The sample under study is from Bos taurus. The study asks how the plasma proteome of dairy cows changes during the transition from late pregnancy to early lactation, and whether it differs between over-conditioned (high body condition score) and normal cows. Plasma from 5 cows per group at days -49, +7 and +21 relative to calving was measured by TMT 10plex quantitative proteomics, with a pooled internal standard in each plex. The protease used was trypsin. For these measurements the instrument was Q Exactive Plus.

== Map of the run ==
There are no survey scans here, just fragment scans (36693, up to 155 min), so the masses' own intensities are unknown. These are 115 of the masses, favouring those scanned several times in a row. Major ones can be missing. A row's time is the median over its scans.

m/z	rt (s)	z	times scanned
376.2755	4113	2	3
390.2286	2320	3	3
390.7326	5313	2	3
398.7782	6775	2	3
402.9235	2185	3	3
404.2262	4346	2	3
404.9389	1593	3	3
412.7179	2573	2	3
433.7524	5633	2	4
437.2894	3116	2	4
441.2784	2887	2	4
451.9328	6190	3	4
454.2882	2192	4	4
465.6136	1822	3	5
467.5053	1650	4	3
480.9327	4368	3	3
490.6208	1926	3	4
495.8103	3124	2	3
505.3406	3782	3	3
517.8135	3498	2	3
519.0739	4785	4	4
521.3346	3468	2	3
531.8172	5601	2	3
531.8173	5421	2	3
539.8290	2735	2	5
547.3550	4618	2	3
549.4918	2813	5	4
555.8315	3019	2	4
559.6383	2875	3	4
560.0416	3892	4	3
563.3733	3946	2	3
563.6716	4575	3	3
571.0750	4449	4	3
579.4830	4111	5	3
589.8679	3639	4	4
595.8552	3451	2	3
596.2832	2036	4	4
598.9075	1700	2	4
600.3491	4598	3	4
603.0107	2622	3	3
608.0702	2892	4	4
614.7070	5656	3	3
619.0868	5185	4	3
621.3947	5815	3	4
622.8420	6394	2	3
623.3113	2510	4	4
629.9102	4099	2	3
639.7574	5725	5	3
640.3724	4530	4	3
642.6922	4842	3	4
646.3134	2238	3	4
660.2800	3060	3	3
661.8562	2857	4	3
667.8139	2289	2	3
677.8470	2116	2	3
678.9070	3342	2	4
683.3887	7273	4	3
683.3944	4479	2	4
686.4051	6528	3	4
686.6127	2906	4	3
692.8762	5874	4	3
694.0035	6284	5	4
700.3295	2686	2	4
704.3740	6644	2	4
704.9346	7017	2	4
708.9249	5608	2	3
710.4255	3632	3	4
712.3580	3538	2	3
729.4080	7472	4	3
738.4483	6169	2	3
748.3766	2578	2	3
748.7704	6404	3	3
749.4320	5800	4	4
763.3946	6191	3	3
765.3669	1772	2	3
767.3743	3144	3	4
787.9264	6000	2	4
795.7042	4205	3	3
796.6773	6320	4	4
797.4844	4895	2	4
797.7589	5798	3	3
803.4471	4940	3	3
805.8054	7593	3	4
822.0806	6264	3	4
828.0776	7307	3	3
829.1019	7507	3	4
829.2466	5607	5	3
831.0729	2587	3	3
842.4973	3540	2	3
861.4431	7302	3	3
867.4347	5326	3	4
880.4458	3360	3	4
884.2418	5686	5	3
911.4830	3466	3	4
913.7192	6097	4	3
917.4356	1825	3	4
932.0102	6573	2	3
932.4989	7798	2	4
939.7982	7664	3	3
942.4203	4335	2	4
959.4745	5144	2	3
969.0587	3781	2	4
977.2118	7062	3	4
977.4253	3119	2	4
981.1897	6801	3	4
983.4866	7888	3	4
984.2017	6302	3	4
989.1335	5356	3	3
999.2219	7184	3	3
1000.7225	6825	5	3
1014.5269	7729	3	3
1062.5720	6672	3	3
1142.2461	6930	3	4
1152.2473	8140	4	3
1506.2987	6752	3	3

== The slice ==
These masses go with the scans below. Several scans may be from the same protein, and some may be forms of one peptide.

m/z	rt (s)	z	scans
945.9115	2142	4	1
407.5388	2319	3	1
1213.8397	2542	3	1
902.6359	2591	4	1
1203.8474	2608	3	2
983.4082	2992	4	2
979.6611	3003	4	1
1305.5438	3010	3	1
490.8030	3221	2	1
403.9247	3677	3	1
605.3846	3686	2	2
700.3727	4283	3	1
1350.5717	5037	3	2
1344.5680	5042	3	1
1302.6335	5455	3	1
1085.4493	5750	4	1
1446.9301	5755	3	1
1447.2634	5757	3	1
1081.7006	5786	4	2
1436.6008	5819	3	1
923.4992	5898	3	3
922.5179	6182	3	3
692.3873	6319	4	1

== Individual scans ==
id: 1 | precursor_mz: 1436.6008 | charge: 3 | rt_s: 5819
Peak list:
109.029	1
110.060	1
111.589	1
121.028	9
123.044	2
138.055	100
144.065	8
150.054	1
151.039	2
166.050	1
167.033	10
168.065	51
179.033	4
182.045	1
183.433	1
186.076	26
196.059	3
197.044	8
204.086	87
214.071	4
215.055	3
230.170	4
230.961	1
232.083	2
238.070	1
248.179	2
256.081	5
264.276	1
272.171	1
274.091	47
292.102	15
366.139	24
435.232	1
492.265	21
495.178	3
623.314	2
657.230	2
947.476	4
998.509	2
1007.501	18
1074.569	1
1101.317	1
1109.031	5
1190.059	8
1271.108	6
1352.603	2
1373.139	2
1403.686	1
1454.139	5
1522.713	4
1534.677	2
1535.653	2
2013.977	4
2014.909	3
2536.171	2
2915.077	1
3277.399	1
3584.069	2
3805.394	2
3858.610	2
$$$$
Fragment assignments: [(138.055, "HexNAc fragment oxonium"), (144.065, "HexNAc fragment oxonium"), (168.065, "HexNAc-2H2O oxonium"), (186.076, "HexNAc-H2O oxonium"), (204.086, "HexNAc oxonium"), (230.170, "intact tag"), (272.171, "y2"), (274.091, "NeuAc-H2O oxonium"), (292.102, "NeuAc oxonium"), (366.139, "HexHexNAc oxonium"), (435.232, "y3"), (492.265, "b2"), (623.314, "y5"), (657.230, "HexHexNAcNeuAc oxonium"), (1007.501, "Y1²⁺"), (1074.569, "b8"), (1109.031, "Y2²⁺"), (1190.059, "Y3²⁺"), (1522.713, "b12-NH3"), (2013.977, "Y1")]
Plausible peptides:
- (tmt)-FDPVTGEVN(HexNAc4Hex5NeuAc3)STYPR selected as M+1 (0.90)
Source protein: Hemopexin (HPX, Q3SZV7)

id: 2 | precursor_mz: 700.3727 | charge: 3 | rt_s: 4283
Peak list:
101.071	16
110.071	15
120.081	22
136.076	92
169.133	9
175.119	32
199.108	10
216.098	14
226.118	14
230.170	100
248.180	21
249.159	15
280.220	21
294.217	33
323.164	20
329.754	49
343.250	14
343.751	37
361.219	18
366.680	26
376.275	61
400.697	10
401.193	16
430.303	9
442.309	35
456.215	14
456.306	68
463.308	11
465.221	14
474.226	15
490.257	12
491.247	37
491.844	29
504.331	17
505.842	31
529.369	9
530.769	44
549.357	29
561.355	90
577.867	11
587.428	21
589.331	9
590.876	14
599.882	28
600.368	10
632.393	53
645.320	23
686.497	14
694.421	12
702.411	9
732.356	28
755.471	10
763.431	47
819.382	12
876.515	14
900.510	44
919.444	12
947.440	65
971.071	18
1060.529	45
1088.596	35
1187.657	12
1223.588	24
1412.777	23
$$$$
Fragment assignments: [(101.071, "immonium Q"), (136.076, "immonium Y"), (230.170, "intact tag"), (376.275, "y1"), (491.247, "b2"), (504.331, "y2"), (561.355, "y3"), (632.393, "y4"), (645.320, "b4"), (732.356, "b5"), (763.431, "y5"), (819.382, "b6"), (876.515, "y6"), (919.444, "a7"), (947.440, "b7"), (1060.529, "b8"), (1223.588, "b9")]
Plausible peptides:
- (tmt)-TC(cam)PGSSQLYIMAGQK(tmt) (0.99)
Source protein: Hemopexin (HPX, Q3SZV7)

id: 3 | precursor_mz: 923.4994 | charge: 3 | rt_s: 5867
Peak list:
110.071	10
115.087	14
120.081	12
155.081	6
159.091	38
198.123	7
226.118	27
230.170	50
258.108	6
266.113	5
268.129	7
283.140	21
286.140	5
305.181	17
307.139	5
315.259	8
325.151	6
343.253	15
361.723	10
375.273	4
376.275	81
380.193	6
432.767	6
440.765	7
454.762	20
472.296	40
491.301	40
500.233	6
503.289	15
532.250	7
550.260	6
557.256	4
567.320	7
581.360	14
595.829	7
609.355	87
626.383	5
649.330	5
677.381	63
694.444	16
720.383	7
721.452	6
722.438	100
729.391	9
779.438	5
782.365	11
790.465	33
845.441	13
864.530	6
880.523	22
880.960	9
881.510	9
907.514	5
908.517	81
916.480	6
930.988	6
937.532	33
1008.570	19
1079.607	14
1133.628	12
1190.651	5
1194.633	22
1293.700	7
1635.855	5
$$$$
Fragment assignments: [(110.071, "immonium H"), (120.081, "immonium F"), (155.081, "internal GP"), (159.091, "immonium W"), (198.123, "internal PQ-CO"), (226.118, "internal PQ"), (230.170, "intact tag"), (258.108, "internal DAA"), (268.129, "internal PST-H2O"), (283.140, "internal PQG"), (286.140, "internal PST"), (305.181, "b3²⁺"), (315.259, "a1"), (343.253, "b1"), (361.723, "b4²⁺"), (376.275, "y1"), (380.193, "internal EHL"), (454.762, "b5²⁺"), (472.296, "b2"), (491.301, "y2"), (500.233, "internal PSTVD"), (503.289, "b6²⁺"), (567.320, "b7²⁺"), (581.360, "a3"), (595.829, "b8²⁺"), (609.355, "b3"), (677.381, "y3"), (694.444, "a4"), (722.438, "b4"), (729.391, "b11-H2O²⁺"), (790.465, "y4"), (845.441, "b13²⁺"), (880.523, "a5"), (880.960, "b14²⁺"), (908.517, "b5"), (916.480, "b15²⁺"), (930.988, "y15²⁺"), (937.532, "y5"), (1008.570, "y6"), (1079.607, "y7"), (1133.628, "b7"), (1190.651, "b8"), (1194.633, "y8"), (1293.700, "y9"), (1635.855, "y13")]
Plausible peptides:
- (tmt)-IEHLWPQGPSTVDAAFLWDK(tmt) (0.99)
Source protein: Hemopexin (HPX, Q3SZV7)

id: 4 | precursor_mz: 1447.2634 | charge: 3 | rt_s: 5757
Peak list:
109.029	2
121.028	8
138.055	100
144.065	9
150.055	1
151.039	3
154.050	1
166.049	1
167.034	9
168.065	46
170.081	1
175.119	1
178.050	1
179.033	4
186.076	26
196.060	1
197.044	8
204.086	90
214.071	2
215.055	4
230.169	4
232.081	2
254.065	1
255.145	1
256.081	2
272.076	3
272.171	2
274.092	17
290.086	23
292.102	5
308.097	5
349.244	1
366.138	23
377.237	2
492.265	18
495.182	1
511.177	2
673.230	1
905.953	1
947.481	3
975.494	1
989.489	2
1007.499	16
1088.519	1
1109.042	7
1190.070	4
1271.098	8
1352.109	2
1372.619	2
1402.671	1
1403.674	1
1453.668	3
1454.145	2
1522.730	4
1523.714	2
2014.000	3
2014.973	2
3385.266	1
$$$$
Fragment assignments: [(138.055, "HexNAc fragment oxonium"), (144.065, "HexNAc fragment oxonium"), (168.065, "HexNAc-2H2O oxonium"), (175.119, "y1"), (186.076, "HexNAc-H2O oxonium"), (204.086, "HexNAc oxonium"), (230.169, "intact tag"), (255.145, "y2-NH3"), (272.171, "y2"), (274.092, "NeuAc-H2O oxonium"), (290.086, "NeuGc-H2O oxonium"), (292.102, "NeuAc oxonium"), (308.097, "NeuGc oxonium"), (349.244, "a1"), (366.138, "HexHexNAc oxonium"), (377.237, "b1"), (492.265, "b2"), (905.953, "Y0²⁺"), (975.494, "b7"), (1007.499, "Y1²⁺"), (1109.042, "Y2²⁺"), (1190.070, "Y3²⁺"), (1271.098, "Y4²⁺"), (1352.109, "Y5²⁺"), (1522.730, "b12-NH3"), (2014.000, "Y1")]
Plausible peptides:
- (tmt)-FDPVTGEVN(HexNAc4Hex5NeuAc1NeuGc2)STYPR selected as M+1 (0.90)
Source protein: Hemopexin (HPX, Q3SZV7)

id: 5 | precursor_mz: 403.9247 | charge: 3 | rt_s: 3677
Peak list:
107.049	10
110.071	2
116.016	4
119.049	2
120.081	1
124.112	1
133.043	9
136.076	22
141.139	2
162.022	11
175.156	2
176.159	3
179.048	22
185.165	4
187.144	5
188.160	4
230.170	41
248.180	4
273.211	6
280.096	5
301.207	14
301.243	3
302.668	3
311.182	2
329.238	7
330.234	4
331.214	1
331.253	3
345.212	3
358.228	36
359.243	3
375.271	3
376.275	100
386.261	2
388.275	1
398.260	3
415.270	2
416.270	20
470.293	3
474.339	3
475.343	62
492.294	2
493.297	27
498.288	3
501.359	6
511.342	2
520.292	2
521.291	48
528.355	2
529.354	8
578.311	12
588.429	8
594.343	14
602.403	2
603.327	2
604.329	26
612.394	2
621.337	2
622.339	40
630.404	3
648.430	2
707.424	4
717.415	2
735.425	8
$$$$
Fragment assignments: [(136.076, "immonium Y"), (230.170, "intact tag"), (273.211, "a1"), (301.207, "b1"), (330.234, "a2"), (358.228, "b2"), (376.275, "y1"), (475.343, "y2"), (493.297, "a3"), (521.291, "b3"), (588.429, "y3"), (594.343, "a4"), (604.329, "b4-H2O"), (622.339, "b4"), (707.424, "a5"), (717.415, "b5-H2O"), (735.425, "b5")]
Plausible peptides:
- (tmt)-AGYTLVK(tmt) (0.99)
Source protein: Hemopexin (HPX, Q3SZV7)

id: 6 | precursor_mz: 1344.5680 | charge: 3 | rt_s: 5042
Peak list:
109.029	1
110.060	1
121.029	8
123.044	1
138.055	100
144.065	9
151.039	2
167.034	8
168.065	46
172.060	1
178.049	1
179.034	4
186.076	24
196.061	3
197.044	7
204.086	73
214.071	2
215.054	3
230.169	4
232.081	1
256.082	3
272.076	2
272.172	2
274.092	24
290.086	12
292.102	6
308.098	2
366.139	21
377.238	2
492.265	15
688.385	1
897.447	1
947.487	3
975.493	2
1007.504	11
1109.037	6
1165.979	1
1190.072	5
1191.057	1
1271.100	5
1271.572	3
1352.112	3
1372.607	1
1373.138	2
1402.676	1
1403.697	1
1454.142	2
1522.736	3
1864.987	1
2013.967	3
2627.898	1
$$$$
Fragment assignments: [(138.055, "HexNAc fragment oxonium"), (144.065, "HexNAc fragment oxonium"), (168.065, "HexNAc-2H2O oxonium"), (186.076, "HexNAc-H2O oxonium"), (204.086, "HexNAc oxonium"), (230.169, "intact tag"), (272.172, "y2"), (274.092, "NeuAc-H2O oxonium"), (290.086, "NeuGc-H2O oxonium"), (292.102, "NeuAc oxonium"), (308.098, "NeuGc oxonium"), (366.139, "HexHexNAc oxonium"), (377.238, "b1"), (492.265, "b2"), (688.385, "b4"), (975.493, "b7"), (1007.504, "Y1²⁺"), (1109.037, "Y2²⁺"), (1190.072, "Y3²⁺"), (1271.100, "Y4²⁺"), (1352.112, "Y5²⁺"), (1522.736, "b12-NH3")]
Plausible peptides:
- (tmt)-FDPVTGEVN(HexNAc4Hex5NeuAc1NeuGc1)STYPR (0.90)
Source protein: Hemopexin (HPX, Q3SZV7)

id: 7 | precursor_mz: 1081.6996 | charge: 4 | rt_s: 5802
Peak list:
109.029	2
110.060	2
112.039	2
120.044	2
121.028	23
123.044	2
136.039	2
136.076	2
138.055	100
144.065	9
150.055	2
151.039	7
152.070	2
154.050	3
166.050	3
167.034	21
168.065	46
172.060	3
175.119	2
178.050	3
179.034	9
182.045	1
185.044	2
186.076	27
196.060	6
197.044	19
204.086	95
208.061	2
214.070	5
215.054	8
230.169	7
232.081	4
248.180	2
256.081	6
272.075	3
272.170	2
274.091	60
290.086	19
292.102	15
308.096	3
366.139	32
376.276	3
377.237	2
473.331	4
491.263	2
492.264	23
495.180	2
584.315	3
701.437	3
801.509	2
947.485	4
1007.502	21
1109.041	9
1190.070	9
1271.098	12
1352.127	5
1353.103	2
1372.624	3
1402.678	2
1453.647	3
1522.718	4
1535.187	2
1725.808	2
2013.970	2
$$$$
Fragment assignments: [(136.076, "immonium Y"), (138.055, "HexNAc fragment oxonium"), (144.065, "HexNAc fragment oxonium"), (168.065, "HexNAc-2H2O oxonium"), (175.119, "y1"), (186.076, "HexNAc-H2O oxonium"), (204.086, "HexNAc oxonium"), (230.169, "intact tag"), (272.170, "y2"), (274.091, "NeuAc-H2O oxonium"), (290.086, "NeuGc-H2O oxonium"), (292.102, "NeuAc oxonium"), (308.096, "NeuGc oxonium"), (366.139, "HexHexNAc oxonium"), (377.237, "b1"), (492.264, "b2"), (1007.502, "Y1²⁺"), (1109.041, "Y2²⁺"), (1190.070, "Y3²⁺"), (1271.098, "Y4²⁺"), (1352.127, "Y5²⁺"), (1522.718, "b12-NH3"), (2013.970, "Y1")]
Plausible peptides:
- (tmt)-FDPVTGEVN(HexNAc4Hex5NeuAc2NeuGc1)STYPR selected as M+1 (0.90)
Source protein: Hemopexin (HPX, Q3SZV7)

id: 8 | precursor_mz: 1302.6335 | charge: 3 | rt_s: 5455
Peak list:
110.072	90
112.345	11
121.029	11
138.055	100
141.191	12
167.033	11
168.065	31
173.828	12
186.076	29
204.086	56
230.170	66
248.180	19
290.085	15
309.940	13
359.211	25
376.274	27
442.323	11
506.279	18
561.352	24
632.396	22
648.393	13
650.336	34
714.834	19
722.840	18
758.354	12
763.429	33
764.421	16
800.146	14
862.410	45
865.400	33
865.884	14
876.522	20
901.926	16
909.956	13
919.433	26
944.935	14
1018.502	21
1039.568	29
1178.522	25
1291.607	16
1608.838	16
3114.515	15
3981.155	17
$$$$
Fragment assignments: [(110.072, "immonium H"), (230.170, "intact tag"), (359.211, "b1"), (376.274, "y1"), (506.279, "b2"), (561.352, "y3"), (632.396, "y4"), (650.336, "b4"), (714.834, "b11²⁺"), (758.354, "b12²⁺"), (763.429, "y5"), (862.410, "b6"), (865.400, "b14²⁺"), (876.522, "y6"), (919.433, "b7"), (1018.502, "b8"), (1039.568, "y7"), (1178.522, "b9"), (1291.607, "b10")]
Plausible peptides:
- (tmt)-EFGSPDGVC(cam)LHSVDAAFTC(cam)P(ox)GSSQLYIMAGQK(tmt) selected as M+2 (0.99)
Source protein: Hemopexin (HPX, Q3SZV7)

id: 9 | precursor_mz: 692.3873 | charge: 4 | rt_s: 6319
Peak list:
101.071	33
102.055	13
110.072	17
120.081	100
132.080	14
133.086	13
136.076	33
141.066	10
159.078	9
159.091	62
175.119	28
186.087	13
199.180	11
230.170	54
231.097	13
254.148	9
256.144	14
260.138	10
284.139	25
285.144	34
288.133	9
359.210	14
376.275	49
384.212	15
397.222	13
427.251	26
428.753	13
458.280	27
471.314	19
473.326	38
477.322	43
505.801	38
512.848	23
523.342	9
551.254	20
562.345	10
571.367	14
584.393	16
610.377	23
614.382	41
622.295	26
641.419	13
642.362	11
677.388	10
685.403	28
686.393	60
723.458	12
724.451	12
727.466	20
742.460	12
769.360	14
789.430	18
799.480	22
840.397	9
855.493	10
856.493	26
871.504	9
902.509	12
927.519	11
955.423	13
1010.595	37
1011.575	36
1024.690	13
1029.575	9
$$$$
Fragment assignments: [(101.071, "immonium Q"), (102.055, "immonium E"), (110.072, "immonium H"), (159.091, "immonium W"), (230.170, "intact tag"), (376.275, "y1"), (397.222, "internal LPW"), (458.280, "b2"), (477.322, "y2"), (505.801, "y6²⁺"), (562.345, "y7²⁺"), (571.367, "b3"), (614.382, "y3"), (677.388, "y9²⁺"), (686.393, "b4"), (727.466, "y4"), (799.480, "b5"), (856.493, "b6"), (1010.595, "y6")]
Plausible peptides:
- (tmt)-LDLN(deam)LGAQATWTELPWLHTK(tmt) (0.99)
Source protein: Hemopexin (HPX, Q3SZV7)

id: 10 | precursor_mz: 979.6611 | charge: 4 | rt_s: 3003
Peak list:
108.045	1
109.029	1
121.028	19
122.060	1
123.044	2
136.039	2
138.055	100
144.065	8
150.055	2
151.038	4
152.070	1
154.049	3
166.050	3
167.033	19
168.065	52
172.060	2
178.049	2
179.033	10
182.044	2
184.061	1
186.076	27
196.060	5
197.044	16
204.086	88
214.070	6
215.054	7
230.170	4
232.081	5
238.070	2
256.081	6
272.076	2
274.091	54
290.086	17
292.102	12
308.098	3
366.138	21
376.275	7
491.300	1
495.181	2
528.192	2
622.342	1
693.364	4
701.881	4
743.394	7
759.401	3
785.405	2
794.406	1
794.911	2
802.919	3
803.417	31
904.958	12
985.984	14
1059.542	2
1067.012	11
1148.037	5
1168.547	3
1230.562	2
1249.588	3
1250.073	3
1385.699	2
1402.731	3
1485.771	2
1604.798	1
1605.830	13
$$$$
Fragment assignments: [(138.055, "HexNAc fragment oxonium"), (144.065, "HexNAc fragment oxonium"), (168.065, "HexNAc-2H2O oxonium"), (186.076, "HexNAc-H2O oxonium"), (204.086, "HexNAc oxonium"), (230.170, "intact tag"), (274.091, "NeuAc-H2O oxonium"), (290.086, "NeuGc-H2O oxonium"), (292.102, "NeuAc oxonium"), (308.098, "NeuGc oxonium"), (366.138, "HexHexNAc oxonium"), (376.275, "y1"), (491.300, "y2"), (528.192, "Hex2HexNAc oxonium"), (622.342, "y3"), (701.881, "Y0²⁺"), (759.401, "y4"), (803.417, "Y1²⁺"), (904.958, "Y2²⁺"), (985.984, "Y3²⁺"), (1059.542, "y7"), (1067.012, "Y4²⁺"), (1148.037, "Y5²⁺"), (1605.830, "Y1")]
Plausible peptides:
- (tmt)-N(HexNAc4Hex5NeuAc2NeuGc1)ATQHMDK(tmt) selected as M+1 (0.90)
Source protein: Hemopexin (HPX, Q3SZV7)

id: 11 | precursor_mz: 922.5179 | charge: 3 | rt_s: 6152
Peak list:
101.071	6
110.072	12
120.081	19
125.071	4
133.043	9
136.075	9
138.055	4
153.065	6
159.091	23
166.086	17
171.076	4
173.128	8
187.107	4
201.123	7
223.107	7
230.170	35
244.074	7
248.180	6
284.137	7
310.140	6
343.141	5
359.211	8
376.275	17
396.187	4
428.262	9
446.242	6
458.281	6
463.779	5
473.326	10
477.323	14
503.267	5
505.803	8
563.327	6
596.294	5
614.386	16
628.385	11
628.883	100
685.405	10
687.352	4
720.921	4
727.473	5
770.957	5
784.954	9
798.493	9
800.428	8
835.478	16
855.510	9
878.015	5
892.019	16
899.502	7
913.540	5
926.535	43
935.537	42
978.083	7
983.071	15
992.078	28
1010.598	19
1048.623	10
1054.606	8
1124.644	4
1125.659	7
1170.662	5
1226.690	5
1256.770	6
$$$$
Relative to scan 9, this peptide measures about 0.99 Da lighter. Recurring here: that scan's b2, y1, y2, y3, y4, y6 and y6²⁺. Shifted by that mass: scan 9's b4 to 685.405, b5 to 798.493, b6 to 855.510.
Fragment assignments: [(101.071, "immonium Q"), (110.072, "immonium H"), (159.091, "immonium W"), (230.170, "intact tag"), (376.275, "y1"), (458.281, "b2"), (477.323, "y2"), (505.803, "y6²⁺"), (614.386, "y3"), (685.405, "b4"), (727.473, "y4"), (798.493, "b5"), (855.510, "b6"), (913.540, "y5"), (926.535, "b7"), (1010.598, "y6"), (1054.606, "b8"), (1125.659, "b9"), (1226.690, "b10")]
Plausible peptides:
- (tmt)-LDLNLGAQATWTELPWLHTK(tmt) (0.99)
Source protein: Hemopexin (HPX, Q3SZV7)

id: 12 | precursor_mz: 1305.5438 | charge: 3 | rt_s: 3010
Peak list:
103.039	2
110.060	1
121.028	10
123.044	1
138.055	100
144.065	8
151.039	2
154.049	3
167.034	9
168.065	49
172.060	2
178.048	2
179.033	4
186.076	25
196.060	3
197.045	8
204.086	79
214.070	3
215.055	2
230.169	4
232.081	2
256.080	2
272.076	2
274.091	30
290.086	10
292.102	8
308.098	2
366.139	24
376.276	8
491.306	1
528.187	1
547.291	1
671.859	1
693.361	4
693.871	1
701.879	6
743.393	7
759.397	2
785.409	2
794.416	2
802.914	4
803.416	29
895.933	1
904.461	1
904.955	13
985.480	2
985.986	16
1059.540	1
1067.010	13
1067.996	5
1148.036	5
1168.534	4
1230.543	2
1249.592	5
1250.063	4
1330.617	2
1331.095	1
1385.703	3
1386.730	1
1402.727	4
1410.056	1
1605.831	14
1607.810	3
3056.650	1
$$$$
Fragment assignments: [(138.055, "HexNAc fragment oxonium"), (144.065, "HexNAc fragment oxonium"), (168.065, "HexNAc-2H2O oxonium"), (186.076, "HexNAc-H2O oxonium"), (204.086, "HexNAc oxonium"), (230.169, "intact tag"), (274.091, "NeuAc-H2O oxonium"), (290.086, "NeuGc-H2O oxonium"), (292.102, "NeuAc oxonium"), (308.098, "NeuGc oxonium"), (366.139, "HexHexNAc oxonium"), (376.276, "y1"), (491.306, "y2"), (528.187, "Hex2HexNAc oxonium"), (701.879, "Y0²⁺"), (759.397, "y4"), (803.416, "Y1²⁺"), (904.955, "Y2²⁺"), (985.986, "Y3²⁺"), (1059.540, "y7"), (1067.010, "Y4²⁺"), (1148.036, "Y5²⁺"), (1402.727, "Y0"), (1605.831, "Y1")]
Plausible peptides:
- (tmt)-N(HexNAc4Hex5NeuAc2NeuGc1)ATQHMDK(tmt) (0.90)
Source protein: Hemopexin (HPX, Q3SZV7)

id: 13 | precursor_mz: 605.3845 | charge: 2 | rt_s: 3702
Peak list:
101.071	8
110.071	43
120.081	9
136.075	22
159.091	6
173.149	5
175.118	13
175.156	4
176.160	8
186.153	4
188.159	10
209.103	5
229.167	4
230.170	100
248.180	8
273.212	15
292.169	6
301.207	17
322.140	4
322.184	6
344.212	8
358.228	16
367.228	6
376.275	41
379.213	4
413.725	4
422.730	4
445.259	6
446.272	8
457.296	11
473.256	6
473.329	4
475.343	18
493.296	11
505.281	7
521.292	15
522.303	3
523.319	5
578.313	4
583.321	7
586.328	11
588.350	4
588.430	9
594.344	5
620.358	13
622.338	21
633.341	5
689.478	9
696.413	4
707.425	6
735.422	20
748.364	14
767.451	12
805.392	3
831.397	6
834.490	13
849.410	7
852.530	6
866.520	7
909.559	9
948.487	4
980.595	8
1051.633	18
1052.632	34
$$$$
The same neutral mass as scan 5, at another charge and at about the same time. Shared peaks include that scan's b1, b2, b3, b4, b5, y1, y2 and y3.
Fragment assignments: [(136.075, "immonium Y"), (230.170, "intact tag"), (273.212, "a1"), (301.207, "b1"), (322.140, "internal GYT"), (358.228, "b2"), (376.275, "y1"), (475.343, "y2"), (493.296, "a3"), (521.292, "b3"), (588.430, "y3"), (594.344, "a4"), (622.338, "b4"), (689.478, "y4"), (707.425, "a5"), (735.422, "b5"), (834.490, "b6"), (852.530, "y5"), (909.559, "y6")]
Plausible peptides:
- (tmt)-AGYTLVK(tmt) (0.99)
Source protein: Hemopexin (HPX, Q3SZV7)

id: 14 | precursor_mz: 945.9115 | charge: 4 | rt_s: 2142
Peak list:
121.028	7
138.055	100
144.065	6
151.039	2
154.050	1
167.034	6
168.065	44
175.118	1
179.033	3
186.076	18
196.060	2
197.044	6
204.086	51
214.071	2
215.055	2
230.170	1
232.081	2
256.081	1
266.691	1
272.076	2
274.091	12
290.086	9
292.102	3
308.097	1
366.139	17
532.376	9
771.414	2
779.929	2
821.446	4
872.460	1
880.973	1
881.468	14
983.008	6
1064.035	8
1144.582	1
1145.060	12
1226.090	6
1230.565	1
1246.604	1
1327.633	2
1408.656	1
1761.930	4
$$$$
Fragment assignments: [(138.055, "HexNAc fragment oxonium"), (144.065, "HexNAc fragment oxonium"), (168.065, "HexNAc-2H2O oxonium"), (175.118, "y1"), (186.076, "HexNAc-H2O oxonium"), (204.086, "HexNAc oxonium"), (230.170, "intact tag"), (266.691, "y2²⁺"), (274.091, "NeuAc-H2O oxonium"), (290.086, "NeuGc-H2O oxonium"), (292.102, "NeuAc oxonium"), (308.097, "NeuGc oxonium"), (366.139, "HexHexNAc oxonium"), (532.376, "y2"), (779.929, "Y0²⁺"), (881.468, "Y1²⁺"), (983.008, "Y2²⁺"), (1064.035, "Y3²⁺"), (1145.060, "Y4²⁺"), (1226.090, "Y5²⁺"), (1761.930, "Y1")]
Plausible peptides:
- (tmt)-N(HexNAc4Hex5NeuAc1NeuGc1)ATQHMDK(tmt)R selected as M+1 (0.90)
Source protein: Hemopexin (HPX, Q3SZV7)

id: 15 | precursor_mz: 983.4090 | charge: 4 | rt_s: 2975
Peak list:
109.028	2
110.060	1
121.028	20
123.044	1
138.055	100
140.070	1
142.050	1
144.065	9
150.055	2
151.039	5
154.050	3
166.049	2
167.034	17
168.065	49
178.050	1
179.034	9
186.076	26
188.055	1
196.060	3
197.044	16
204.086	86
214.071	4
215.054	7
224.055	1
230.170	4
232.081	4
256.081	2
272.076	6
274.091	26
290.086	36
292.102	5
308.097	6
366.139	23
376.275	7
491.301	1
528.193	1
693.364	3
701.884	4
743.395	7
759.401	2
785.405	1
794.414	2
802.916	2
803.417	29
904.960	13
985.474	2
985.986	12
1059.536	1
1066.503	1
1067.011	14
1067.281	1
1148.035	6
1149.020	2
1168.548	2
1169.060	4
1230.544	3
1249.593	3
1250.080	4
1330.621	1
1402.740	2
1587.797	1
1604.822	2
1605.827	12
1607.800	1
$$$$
Fragment assignments: [(138.055, "HexNAc fragment oxonium"), (144.065, "HexNAc fragment oxonium"), (168.065, "HexNAc-2H2O oxonium"), (186.076, "HexNAc-H2O oxonium"), (204.086, "HexNAc oxonium"), (230.170, "intact tag"), (274.091, "NeuAc-H2O oxonium"), (290.086, "NeuGc-H2O oxonium"), (292.102, "NeuAc oxonium"), (308.097, "NeuGc oxonium"), (366.139, "HexHexNAc oxonium"), (376.275, "y1"), (491.301, "y2"), (528.193, "Hex2HexNAc oxonium"), (701.884, "Y0²⁺"), (759.401, "y4"), (803.417, "Y1²⁺"), (904.960, "Y2²⁺"), (985.986, "Y3²⁺"), (1059.536, "y7"), (1067.011, "Y4²⁺"), (1148.035, "Y5²⁺"), (1402.740, "Y0"), (1605.827, "Y1")]
Plausible peptides:
- (tmt)-N(HexNAc4Hex5NeuAc1NeuGc2)ATQHMDK(tmt) (0.90)
Source protein: Hemopexin (HPX, Q3SZV7)

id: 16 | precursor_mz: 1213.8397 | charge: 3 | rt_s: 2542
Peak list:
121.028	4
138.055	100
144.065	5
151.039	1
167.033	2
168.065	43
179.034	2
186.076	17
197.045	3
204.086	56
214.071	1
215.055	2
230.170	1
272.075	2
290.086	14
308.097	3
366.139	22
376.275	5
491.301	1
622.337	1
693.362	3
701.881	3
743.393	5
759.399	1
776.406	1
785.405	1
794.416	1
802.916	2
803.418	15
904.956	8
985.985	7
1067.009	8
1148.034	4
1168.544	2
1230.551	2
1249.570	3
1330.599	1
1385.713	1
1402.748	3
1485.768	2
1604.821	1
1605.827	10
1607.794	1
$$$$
Fragment assignments: [(138.055, "HexNAc fragment oxonium"), (144.065, "HexNAc fragment oxonium"), (168.065, "HexNAc-2H2O oxonium"), (186.076, "HexNAc-H2O oxonium"), (204.086, "HexNAc oxonium"), (230.170, "intact tag"), (290.086, "NeuGc-H2O oxonium"), (308.097, "NeuGc oxonium"), (366.139, "HexHexNAc oxonium"), (376.275, "y1"), (491.301, "y2"), (622.337, "y3"), (701.881, "Y0²⁺"), (759.399, "y4"), (803.418, "Y1²⁺"), (904.956, "Y2²⁺"), (985.985, "Y3²⁺"), (1067.009, "Y4²⁺"), (1148.034, "Y5²⁺"), (1402.748, "Y0"), (1605.827, "Y1")]
Plausible peptides:
- (tmt)-N(HexNAc4Hex5NeuGc2)ATQHMDK(tmt) (0.90)
Source protein: Hemopexin (HPX, Q3SZV7)

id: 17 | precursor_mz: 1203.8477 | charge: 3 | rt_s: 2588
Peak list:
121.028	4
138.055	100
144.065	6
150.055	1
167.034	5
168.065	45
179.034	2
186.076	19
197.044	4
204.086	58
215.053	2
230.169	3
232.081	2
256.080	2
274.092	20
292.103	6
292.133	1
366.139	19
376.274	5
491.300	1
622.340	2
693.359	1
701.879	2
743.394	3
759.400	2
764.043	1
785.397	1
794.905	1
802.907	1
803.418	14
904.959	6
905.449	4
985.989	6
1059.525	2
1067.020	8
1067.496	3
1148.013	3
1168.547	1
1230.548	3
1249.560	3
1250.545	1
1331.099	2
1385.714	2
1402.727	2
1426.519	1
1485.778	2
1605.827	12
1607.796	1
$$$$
Fragment assignments: [(138.055, "HexNAc fragment oxonium"), (144.065, "HexNAc fragment oxonium"), (168.065, "HexNAc-2H2O oxonium"), (186.076, "HexNAc-H2O oxonium"), (204.086, "HexNAc oxonium"), (230.169, "intact tag"), (274.092, "NeuAc-H2O oxonium"), (292.103, "NeuAc oxonium"), (366.139, "HexHexNAc oxonium"), (376.274, "y1"), (491.300, "y2"), (622.340, "y3"), (701.879, "Y0²⁺"), (759.400, "y4"), (803.418, "Y1²⁺"), (904.959, "Y2²⁺"), (985.989, "Y3²⁺"), (1605.827, "Y1")]
Plausible peptides:
- (tmt)-N(HexNAc4Hex5NeuAc2)ATQHMDK(tmt) selected as M+2 (0.90)
Source protein: Hemopexin (HPX, Q3SZV7)

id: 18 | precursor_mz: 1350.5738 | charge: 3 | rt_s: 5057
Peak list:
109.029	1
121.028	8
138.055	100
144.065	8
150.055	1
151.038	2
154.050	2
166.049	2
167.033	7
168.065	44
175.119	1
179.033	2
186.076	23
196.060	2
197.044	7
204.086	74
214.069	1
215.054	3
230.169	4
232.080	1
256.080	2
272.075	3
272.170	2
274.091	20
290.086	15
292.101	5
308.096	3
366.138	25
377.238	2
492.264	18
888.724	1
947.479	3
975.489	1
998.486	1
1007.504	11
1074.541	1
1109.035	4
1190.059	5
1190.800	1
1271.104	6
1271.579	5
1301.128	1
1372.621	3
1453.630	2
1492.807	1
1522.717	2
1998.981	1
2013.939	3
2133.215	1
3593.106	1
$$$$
Fragment assignments: [(138.055, "HexNAc fragment oxonium"), (144.065, "HexNAc fragment oxonium"), (168.065, "HexNAc-2H2O oxonium"), (175.119, "y1"), (186.076, "HexNAc-H2O oxonium"), (204.086, "HexNAc oxonium"), (230.169, "intact tag"), (272.170, "y2"), (366.138, "HexHexNAc oxonium"), (377.238, "b1"), (492.264, "b2"), (975.489, "b7"), (1007.504, "Y1²⁺"), (1109.035, "Y2²⁺"), (1190.059, "Y3²⁺"), (1271.104, "Y4²⁺"), (1522.717, "b12-NH3")]
Plausible peptides:
- (tmt)-FDPVTGEVNSTYPR plus an N-glycan near 2239 Da; its composition is open (0.90)
Source protein: Hemopexin (HPX, Q3SZV7)

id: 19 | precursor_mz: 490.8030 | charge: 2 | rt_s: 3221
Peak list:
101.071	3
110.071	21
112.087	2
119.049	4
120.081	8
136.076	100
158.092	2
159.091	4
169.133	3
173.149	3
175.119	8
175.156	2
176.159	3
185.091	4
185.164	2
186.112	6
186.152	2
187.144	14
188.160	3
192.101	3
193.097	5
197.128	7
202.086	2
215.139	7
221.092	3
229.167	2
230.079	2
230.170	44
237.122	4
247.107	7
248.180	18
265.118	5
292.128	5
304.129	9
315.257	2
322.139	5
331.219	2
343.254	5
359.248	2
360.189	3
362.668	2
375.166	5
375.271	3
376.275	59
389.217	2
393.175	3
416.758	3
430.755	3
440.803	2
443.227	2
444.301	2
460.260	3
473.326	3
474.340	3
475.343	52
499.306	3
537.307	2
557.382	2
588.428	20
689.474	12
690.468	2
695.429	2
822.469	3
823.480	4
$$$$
Against scan 5, this peptide measures about 229.16 Da lighter. The peaks in common include scan 5's y1, y2 and y3. Shifted by that mass: that scan's b3 to 292.128, b4 to 393.175.
Fragment assignments: [(101.071, "a2"), (136.076, "immonium Y"), (187.144, "internal TL-CO"), (193.097, "internal GY-CO"), (197.128, "internal TL-H2O"), (215.139, "internal TL"), (221.092, "internal GY"), (230.170, "intact tag"), (237.122, "internal YT-CO"), (247.107, "internal YT-H2O"), (265.118, "internal YT"), (292.128, "b3"), (304.129, "internal GYT-H2O"), (322.139, "internal GYT"), (359.248, "y1-NH3"), (375.166, "b4-H2O"), (376.275, "y1"), (393.175, "b4"), (475.343, "y2"), (588.428, "y3"), (689.474, "y4")]
Plausible peptides:
- AGYTLVK(tmt) (0.90)
Source protein: Hemopexin (HPX, Q3SZV7)

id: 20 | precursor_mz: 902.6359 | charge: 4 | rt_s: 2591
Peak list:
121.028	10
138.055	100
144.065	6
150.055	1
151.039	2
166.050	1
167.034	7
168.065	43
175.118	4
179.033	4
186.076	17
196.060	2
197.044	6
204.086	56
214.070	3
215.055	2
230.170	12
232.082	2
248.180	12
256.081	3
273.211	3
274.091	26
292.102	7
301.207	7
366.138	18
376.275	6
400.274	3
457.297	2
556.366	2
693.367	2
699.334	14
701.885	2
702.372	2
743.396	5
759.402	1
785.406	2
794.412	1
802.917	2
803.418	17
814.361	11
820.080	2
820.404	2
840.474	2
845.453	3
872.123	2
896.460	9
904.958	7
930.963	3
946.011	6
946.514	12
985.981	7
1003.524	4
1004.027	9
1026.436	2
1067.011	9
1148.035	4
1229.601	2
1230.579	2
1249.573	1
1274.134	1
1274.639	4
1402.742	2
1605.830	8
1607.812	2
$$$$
Fragment assignments: [(138.055, "HexNAc fragment oxonium"), (144.065, "HexNAc fragment oxonium"), (168.065, "HexNAc-2H2O oxonium"), (186.076, "HexNAc-H2O oxonium"), (204.086, "HexNAc oxonium"), (230.170, "intact tag"), (274.091, "NeuAc-H2O oxonium"), (292.102, "NeuAc oxonium"), (366.138, "HexHexNAc oxonium"), (376.275, "y1"), (701.885, "Y0²⁺"), (759.402, "y4"), (803.418, "Y1²⁺"), (904.958, "Y2²⁺"), (985.981, "Y3²⁺"), (1067.011, "Y4²⁺"), (1148.035, "Y5²⁺"), (1402.742, "Y0"), (1605.830, "Y1")]
Plausible peptides:
- (tmt)-N(HexNAc4Hex5NeuAc2)ATQHMDK(tmt) (0.90)
Source protein: Hemopexin (HPX, Q3SZV7)

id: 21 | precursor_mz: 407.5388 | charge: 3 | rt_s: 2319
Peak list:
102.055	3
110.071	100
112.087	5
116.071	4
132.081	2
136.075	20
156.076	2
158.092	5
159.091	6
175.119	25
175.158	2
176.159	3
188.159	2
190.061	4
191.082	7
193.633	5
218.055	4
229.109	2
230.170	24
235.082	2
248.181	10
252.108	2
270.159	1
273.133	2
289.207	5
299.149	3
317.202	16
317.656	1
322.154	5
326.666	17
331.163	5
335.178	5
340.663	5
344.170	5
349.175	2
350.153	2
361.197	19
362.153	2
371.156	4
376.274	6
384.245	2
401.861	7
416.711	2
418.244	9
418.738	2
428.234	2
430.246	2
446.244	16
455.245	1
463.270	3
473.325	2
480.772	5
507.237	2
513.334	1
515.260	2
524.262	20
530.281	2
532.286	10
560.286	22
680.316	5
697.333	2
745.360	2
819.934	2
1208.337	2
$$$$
Fragment assignments: [(102.055, "immonium E"), (110.071, "immonium H"), (112.087, "immonium R-NH3"), (136.075, "immonium Y"), (158.092, "y1-NH3"), (159.091, "immonium W"), (175.119, "y1"), (230.170, "intact tag"), (252.108, "internal NH"), (289.207, "a1"), (317.202, "b1"), (331.163, "y4²⁺"), (340.663, "b4-NH3²⁺"), (344.170, "y2-NH3"), (349.175, "b4²⁺"), (361.197, "y2"), (401.861, "prec-NH3³⁺"), (418.244, "a2"), (428.234, "b2-H2O"), (446.244, "b2"), (507.237, "y3-NH3"), (524.262, "y3"), (532.286, "a3"), (560.286, "b3"), (680.316, "b4-NH3")]
Plausible peptides:
- (tmt)-SENHYWR (0.99)
Source protein: Hemopexin (HPX, Q3SZV7)

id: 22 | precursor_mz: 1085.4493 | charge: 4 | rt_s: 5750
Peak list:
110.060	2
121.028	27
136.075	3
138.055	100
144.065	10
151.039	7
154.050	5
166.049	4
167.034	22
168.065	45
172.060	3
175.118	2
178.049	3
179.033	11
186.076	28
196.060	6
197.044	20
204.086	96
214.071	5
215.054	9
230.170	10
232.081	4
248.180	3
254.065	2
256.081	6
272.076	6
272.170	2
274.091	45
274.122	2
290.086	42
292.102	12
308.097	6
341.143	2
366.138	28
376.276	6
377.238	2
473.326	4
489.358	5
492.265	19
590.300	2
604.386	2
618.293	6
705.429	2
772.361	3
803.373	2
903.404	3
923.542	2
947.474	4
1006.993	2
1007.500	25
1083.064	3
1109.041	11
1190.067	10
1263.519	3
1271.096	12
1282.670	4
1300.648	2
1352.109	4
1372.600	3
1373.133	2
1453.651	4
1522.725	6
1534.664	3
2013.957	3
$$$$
Fragment assignments: [(136.075, "immonium Y"), (138.055, "HexNAc fragment oxonium"), (144.065, "HexNAc fragment oxonium"), (168.065, "HexNAc-2H2O oxonium"), (175.118, "y1"), (186.076, "HexNAc-H2O oxonium"), (204.086, "HexNAc oxonium"), (230.170, "intact tag"), (272.170, "y2"), (274.091, "NeuAc-H2O oxonium"), (290.086, "NeuGc-H2O oxonium"), (292.102, "NeuAc oxonium"), (308.097, "NeuGc oxonium"), (366.138, "HexHexNAc oxonium"), (377.238, "b1"), (492.265, "b2"), (947.474, "y8-H2O"), (1007.500, "Y1²⁺"), (1109.041, "Y2²⁺"), (1190.067, "Y3²⁺"), (1271.096, "Y4²⁺"), (1352.109, "Y5²⁺"), (1522.725, "b12-NH3"), (2013.957, "Y1")]
Plausible peptides:
- (tmt)-FDPVTGEVN(HexNAc4Hex5NeuAc1NeuGc2)STYPR (0.90)
Source protein: Hemopexin (HPX, Q3SZV7)

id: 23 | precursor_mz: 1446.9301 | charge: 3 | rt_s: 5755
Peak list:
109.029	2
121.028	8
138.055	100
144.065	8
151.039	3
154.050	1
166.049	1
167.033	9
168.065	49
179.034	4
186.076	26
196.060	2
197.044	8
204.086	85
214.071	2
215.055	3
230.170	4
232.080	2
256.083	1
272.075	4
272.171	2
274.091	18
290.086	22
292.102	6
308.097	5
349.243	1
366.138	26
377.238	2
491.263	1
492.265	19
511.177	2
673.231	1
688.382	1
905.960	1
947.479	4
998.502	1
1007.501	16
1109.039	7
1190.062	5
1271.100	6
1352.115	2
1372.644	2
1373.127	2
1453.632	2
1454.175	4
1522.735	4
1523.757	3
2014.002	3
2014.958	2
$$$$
Fragment assignments: [(138.055, "HexNAc fragment oxonium"), (144.065, "HexNAc fragment oxonium"), (168.065, "HexNAc-2H2O oxonium"), (186.076, "HexNAc-H2O oxonium"), (204.086, "HexNAc oxonium"), (230.170, "intact tag"), (272.171, "y2"), (274.091, "NeuAc-H2O oxonium"), (290.086, "NeuGc-H2O oxonium"), (292.102, "NeuAc oxonium"), (308.097, "NeuGc oxonium"), (349.243, "a1"), (366.138, "HexHexNAc oxonium"), (377.238, "b1"), (492.265, "b2"), (688.382, "b4"), (905.960, "Y0²⁺"), (1007.501, "Y1²⁺"), (1109.039, "Y2²⁺"), (1190.062, "Y3²⁺"), (1271.100, "Y4²⁺"), (1352.115, "Y5²⁺"), (1522.735, "b12-NH3"), (2014.002, "Y1")]
Plausible peptides:
- (tmt)-FDPVTGEVN(HexNAc4Hex5NeuAc1NeuGc2)STYPR (0.90)
Source protein: Hemopexin (HPX, Q3SZV7)

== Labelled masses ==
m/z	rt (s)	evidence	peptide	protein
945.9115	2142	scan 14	(tmt)-N(HexNAc4Hex5NeuAc1NeuGc1)ATQHMDK(tmt)R selected as M+1	HPX
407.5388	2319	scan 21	(tmt)-SENHYWR	HPX
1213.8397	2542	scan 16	(tmt)-N(HexNAc4Hex5NeuGc2)ATQHMDK(tmt)	HPX
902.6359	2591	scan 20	(tmt)-N(HexNAc4Hex5NeuAc2)ATQHMDK(tmt)	HPX
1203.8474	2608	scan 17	(tmt)-N(HexNAc4Hex5NeuAc2)ATQHMDK(tmt) selected as M+2	HPX
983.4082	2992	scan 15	(tmt)-N(HexNAc4Hex5NeuAc1NeuGc2)ATQHMDK(tmt)	HPX
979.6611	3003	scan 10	(tmt)-N(HexNAc4Hex5NeuAc2NeuGc1)ATQHMDK(tmt) selected as M+1	HPX
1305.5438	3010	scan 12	(tmt)-N(HexNAc4Hex5NeuAc2NeuGc1)ATQHMDK(tmt)	HPX
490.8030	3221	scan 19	AGYTLVK(tmt)	HPX
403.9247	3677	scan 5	(tmt)-AGYTLVK(tmt)	HPX
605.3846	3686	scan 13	(tmt)-AGYTLVK(tmt)	HPX
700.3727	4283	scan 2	(tmt)-TC(cam)PGSSQLYIMAGQK(tmt)	HPX
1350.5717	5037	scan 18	(tmt)-FDPVTGEVNSTYPR with an N-glycan of about 2239 Da, composition not settled	HPX
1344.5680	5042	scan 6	(tmt)-FDPVTGEVN(HexNAc4Hex5NeuAc1NeuGc1)STYPR	HPX
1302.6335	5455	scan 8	(tmt)-EFGSPDGVC(cam)LHSVDAAFTC(cam)P(ox)GSSQLYIMAGQK(tmt) selected as M+2	HPX
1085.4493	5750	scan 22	(tmt)-FDPVTGEVN(HexNAc4Hex5NeuAc1NeuGc2)STYPR	HPX
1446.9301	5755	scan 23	(tmt)-FDPVTGEVN(HexNAc4Hex5NeuAc1NeuGc2)STYPR	HPX
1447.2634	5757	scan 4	(tmt)-FDPVTGEVN(HexNAc4Hex5NeuAc1NeuGc2)STYPR selected as M+1	HPX
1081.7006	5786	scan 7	(tmt)-FDPVTGEVN(HexNAc4Hex5NeuAc2NeuGc1)STYPR selected as M+1	HPX
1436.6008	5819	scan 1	(tmt)-FDPVTGEVN(HexNAc4Hex5NeuAc3)STYPR selected as M+1	HPX
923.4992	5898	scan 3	(tmt)-IEHLWPQGPSTVDAAFLWDK(tmt)	HPX
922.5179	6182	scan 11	(tmt)-LDLNLGAQATWTELPWLHTK(tmt)	HPX
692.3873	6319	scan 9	(tmt)-LDLN(deam)LGAQATWTELPWLHTK(tmt)	HPX

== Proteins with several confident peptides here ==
- Scans 1, 2, 3, 4, 5, 6, 7, 8, 9, 10, 11, 12, 13, 14, 15, 16, 17, 18, 19, 20, 21, 22 and 23: 9 peptides of Hemopexin (HPX, Q3SZV7). These scans cover residues 210-223, 241-249, 271-277, 290-309, 326-332, 341-372 and 376-395 of its 459 residues.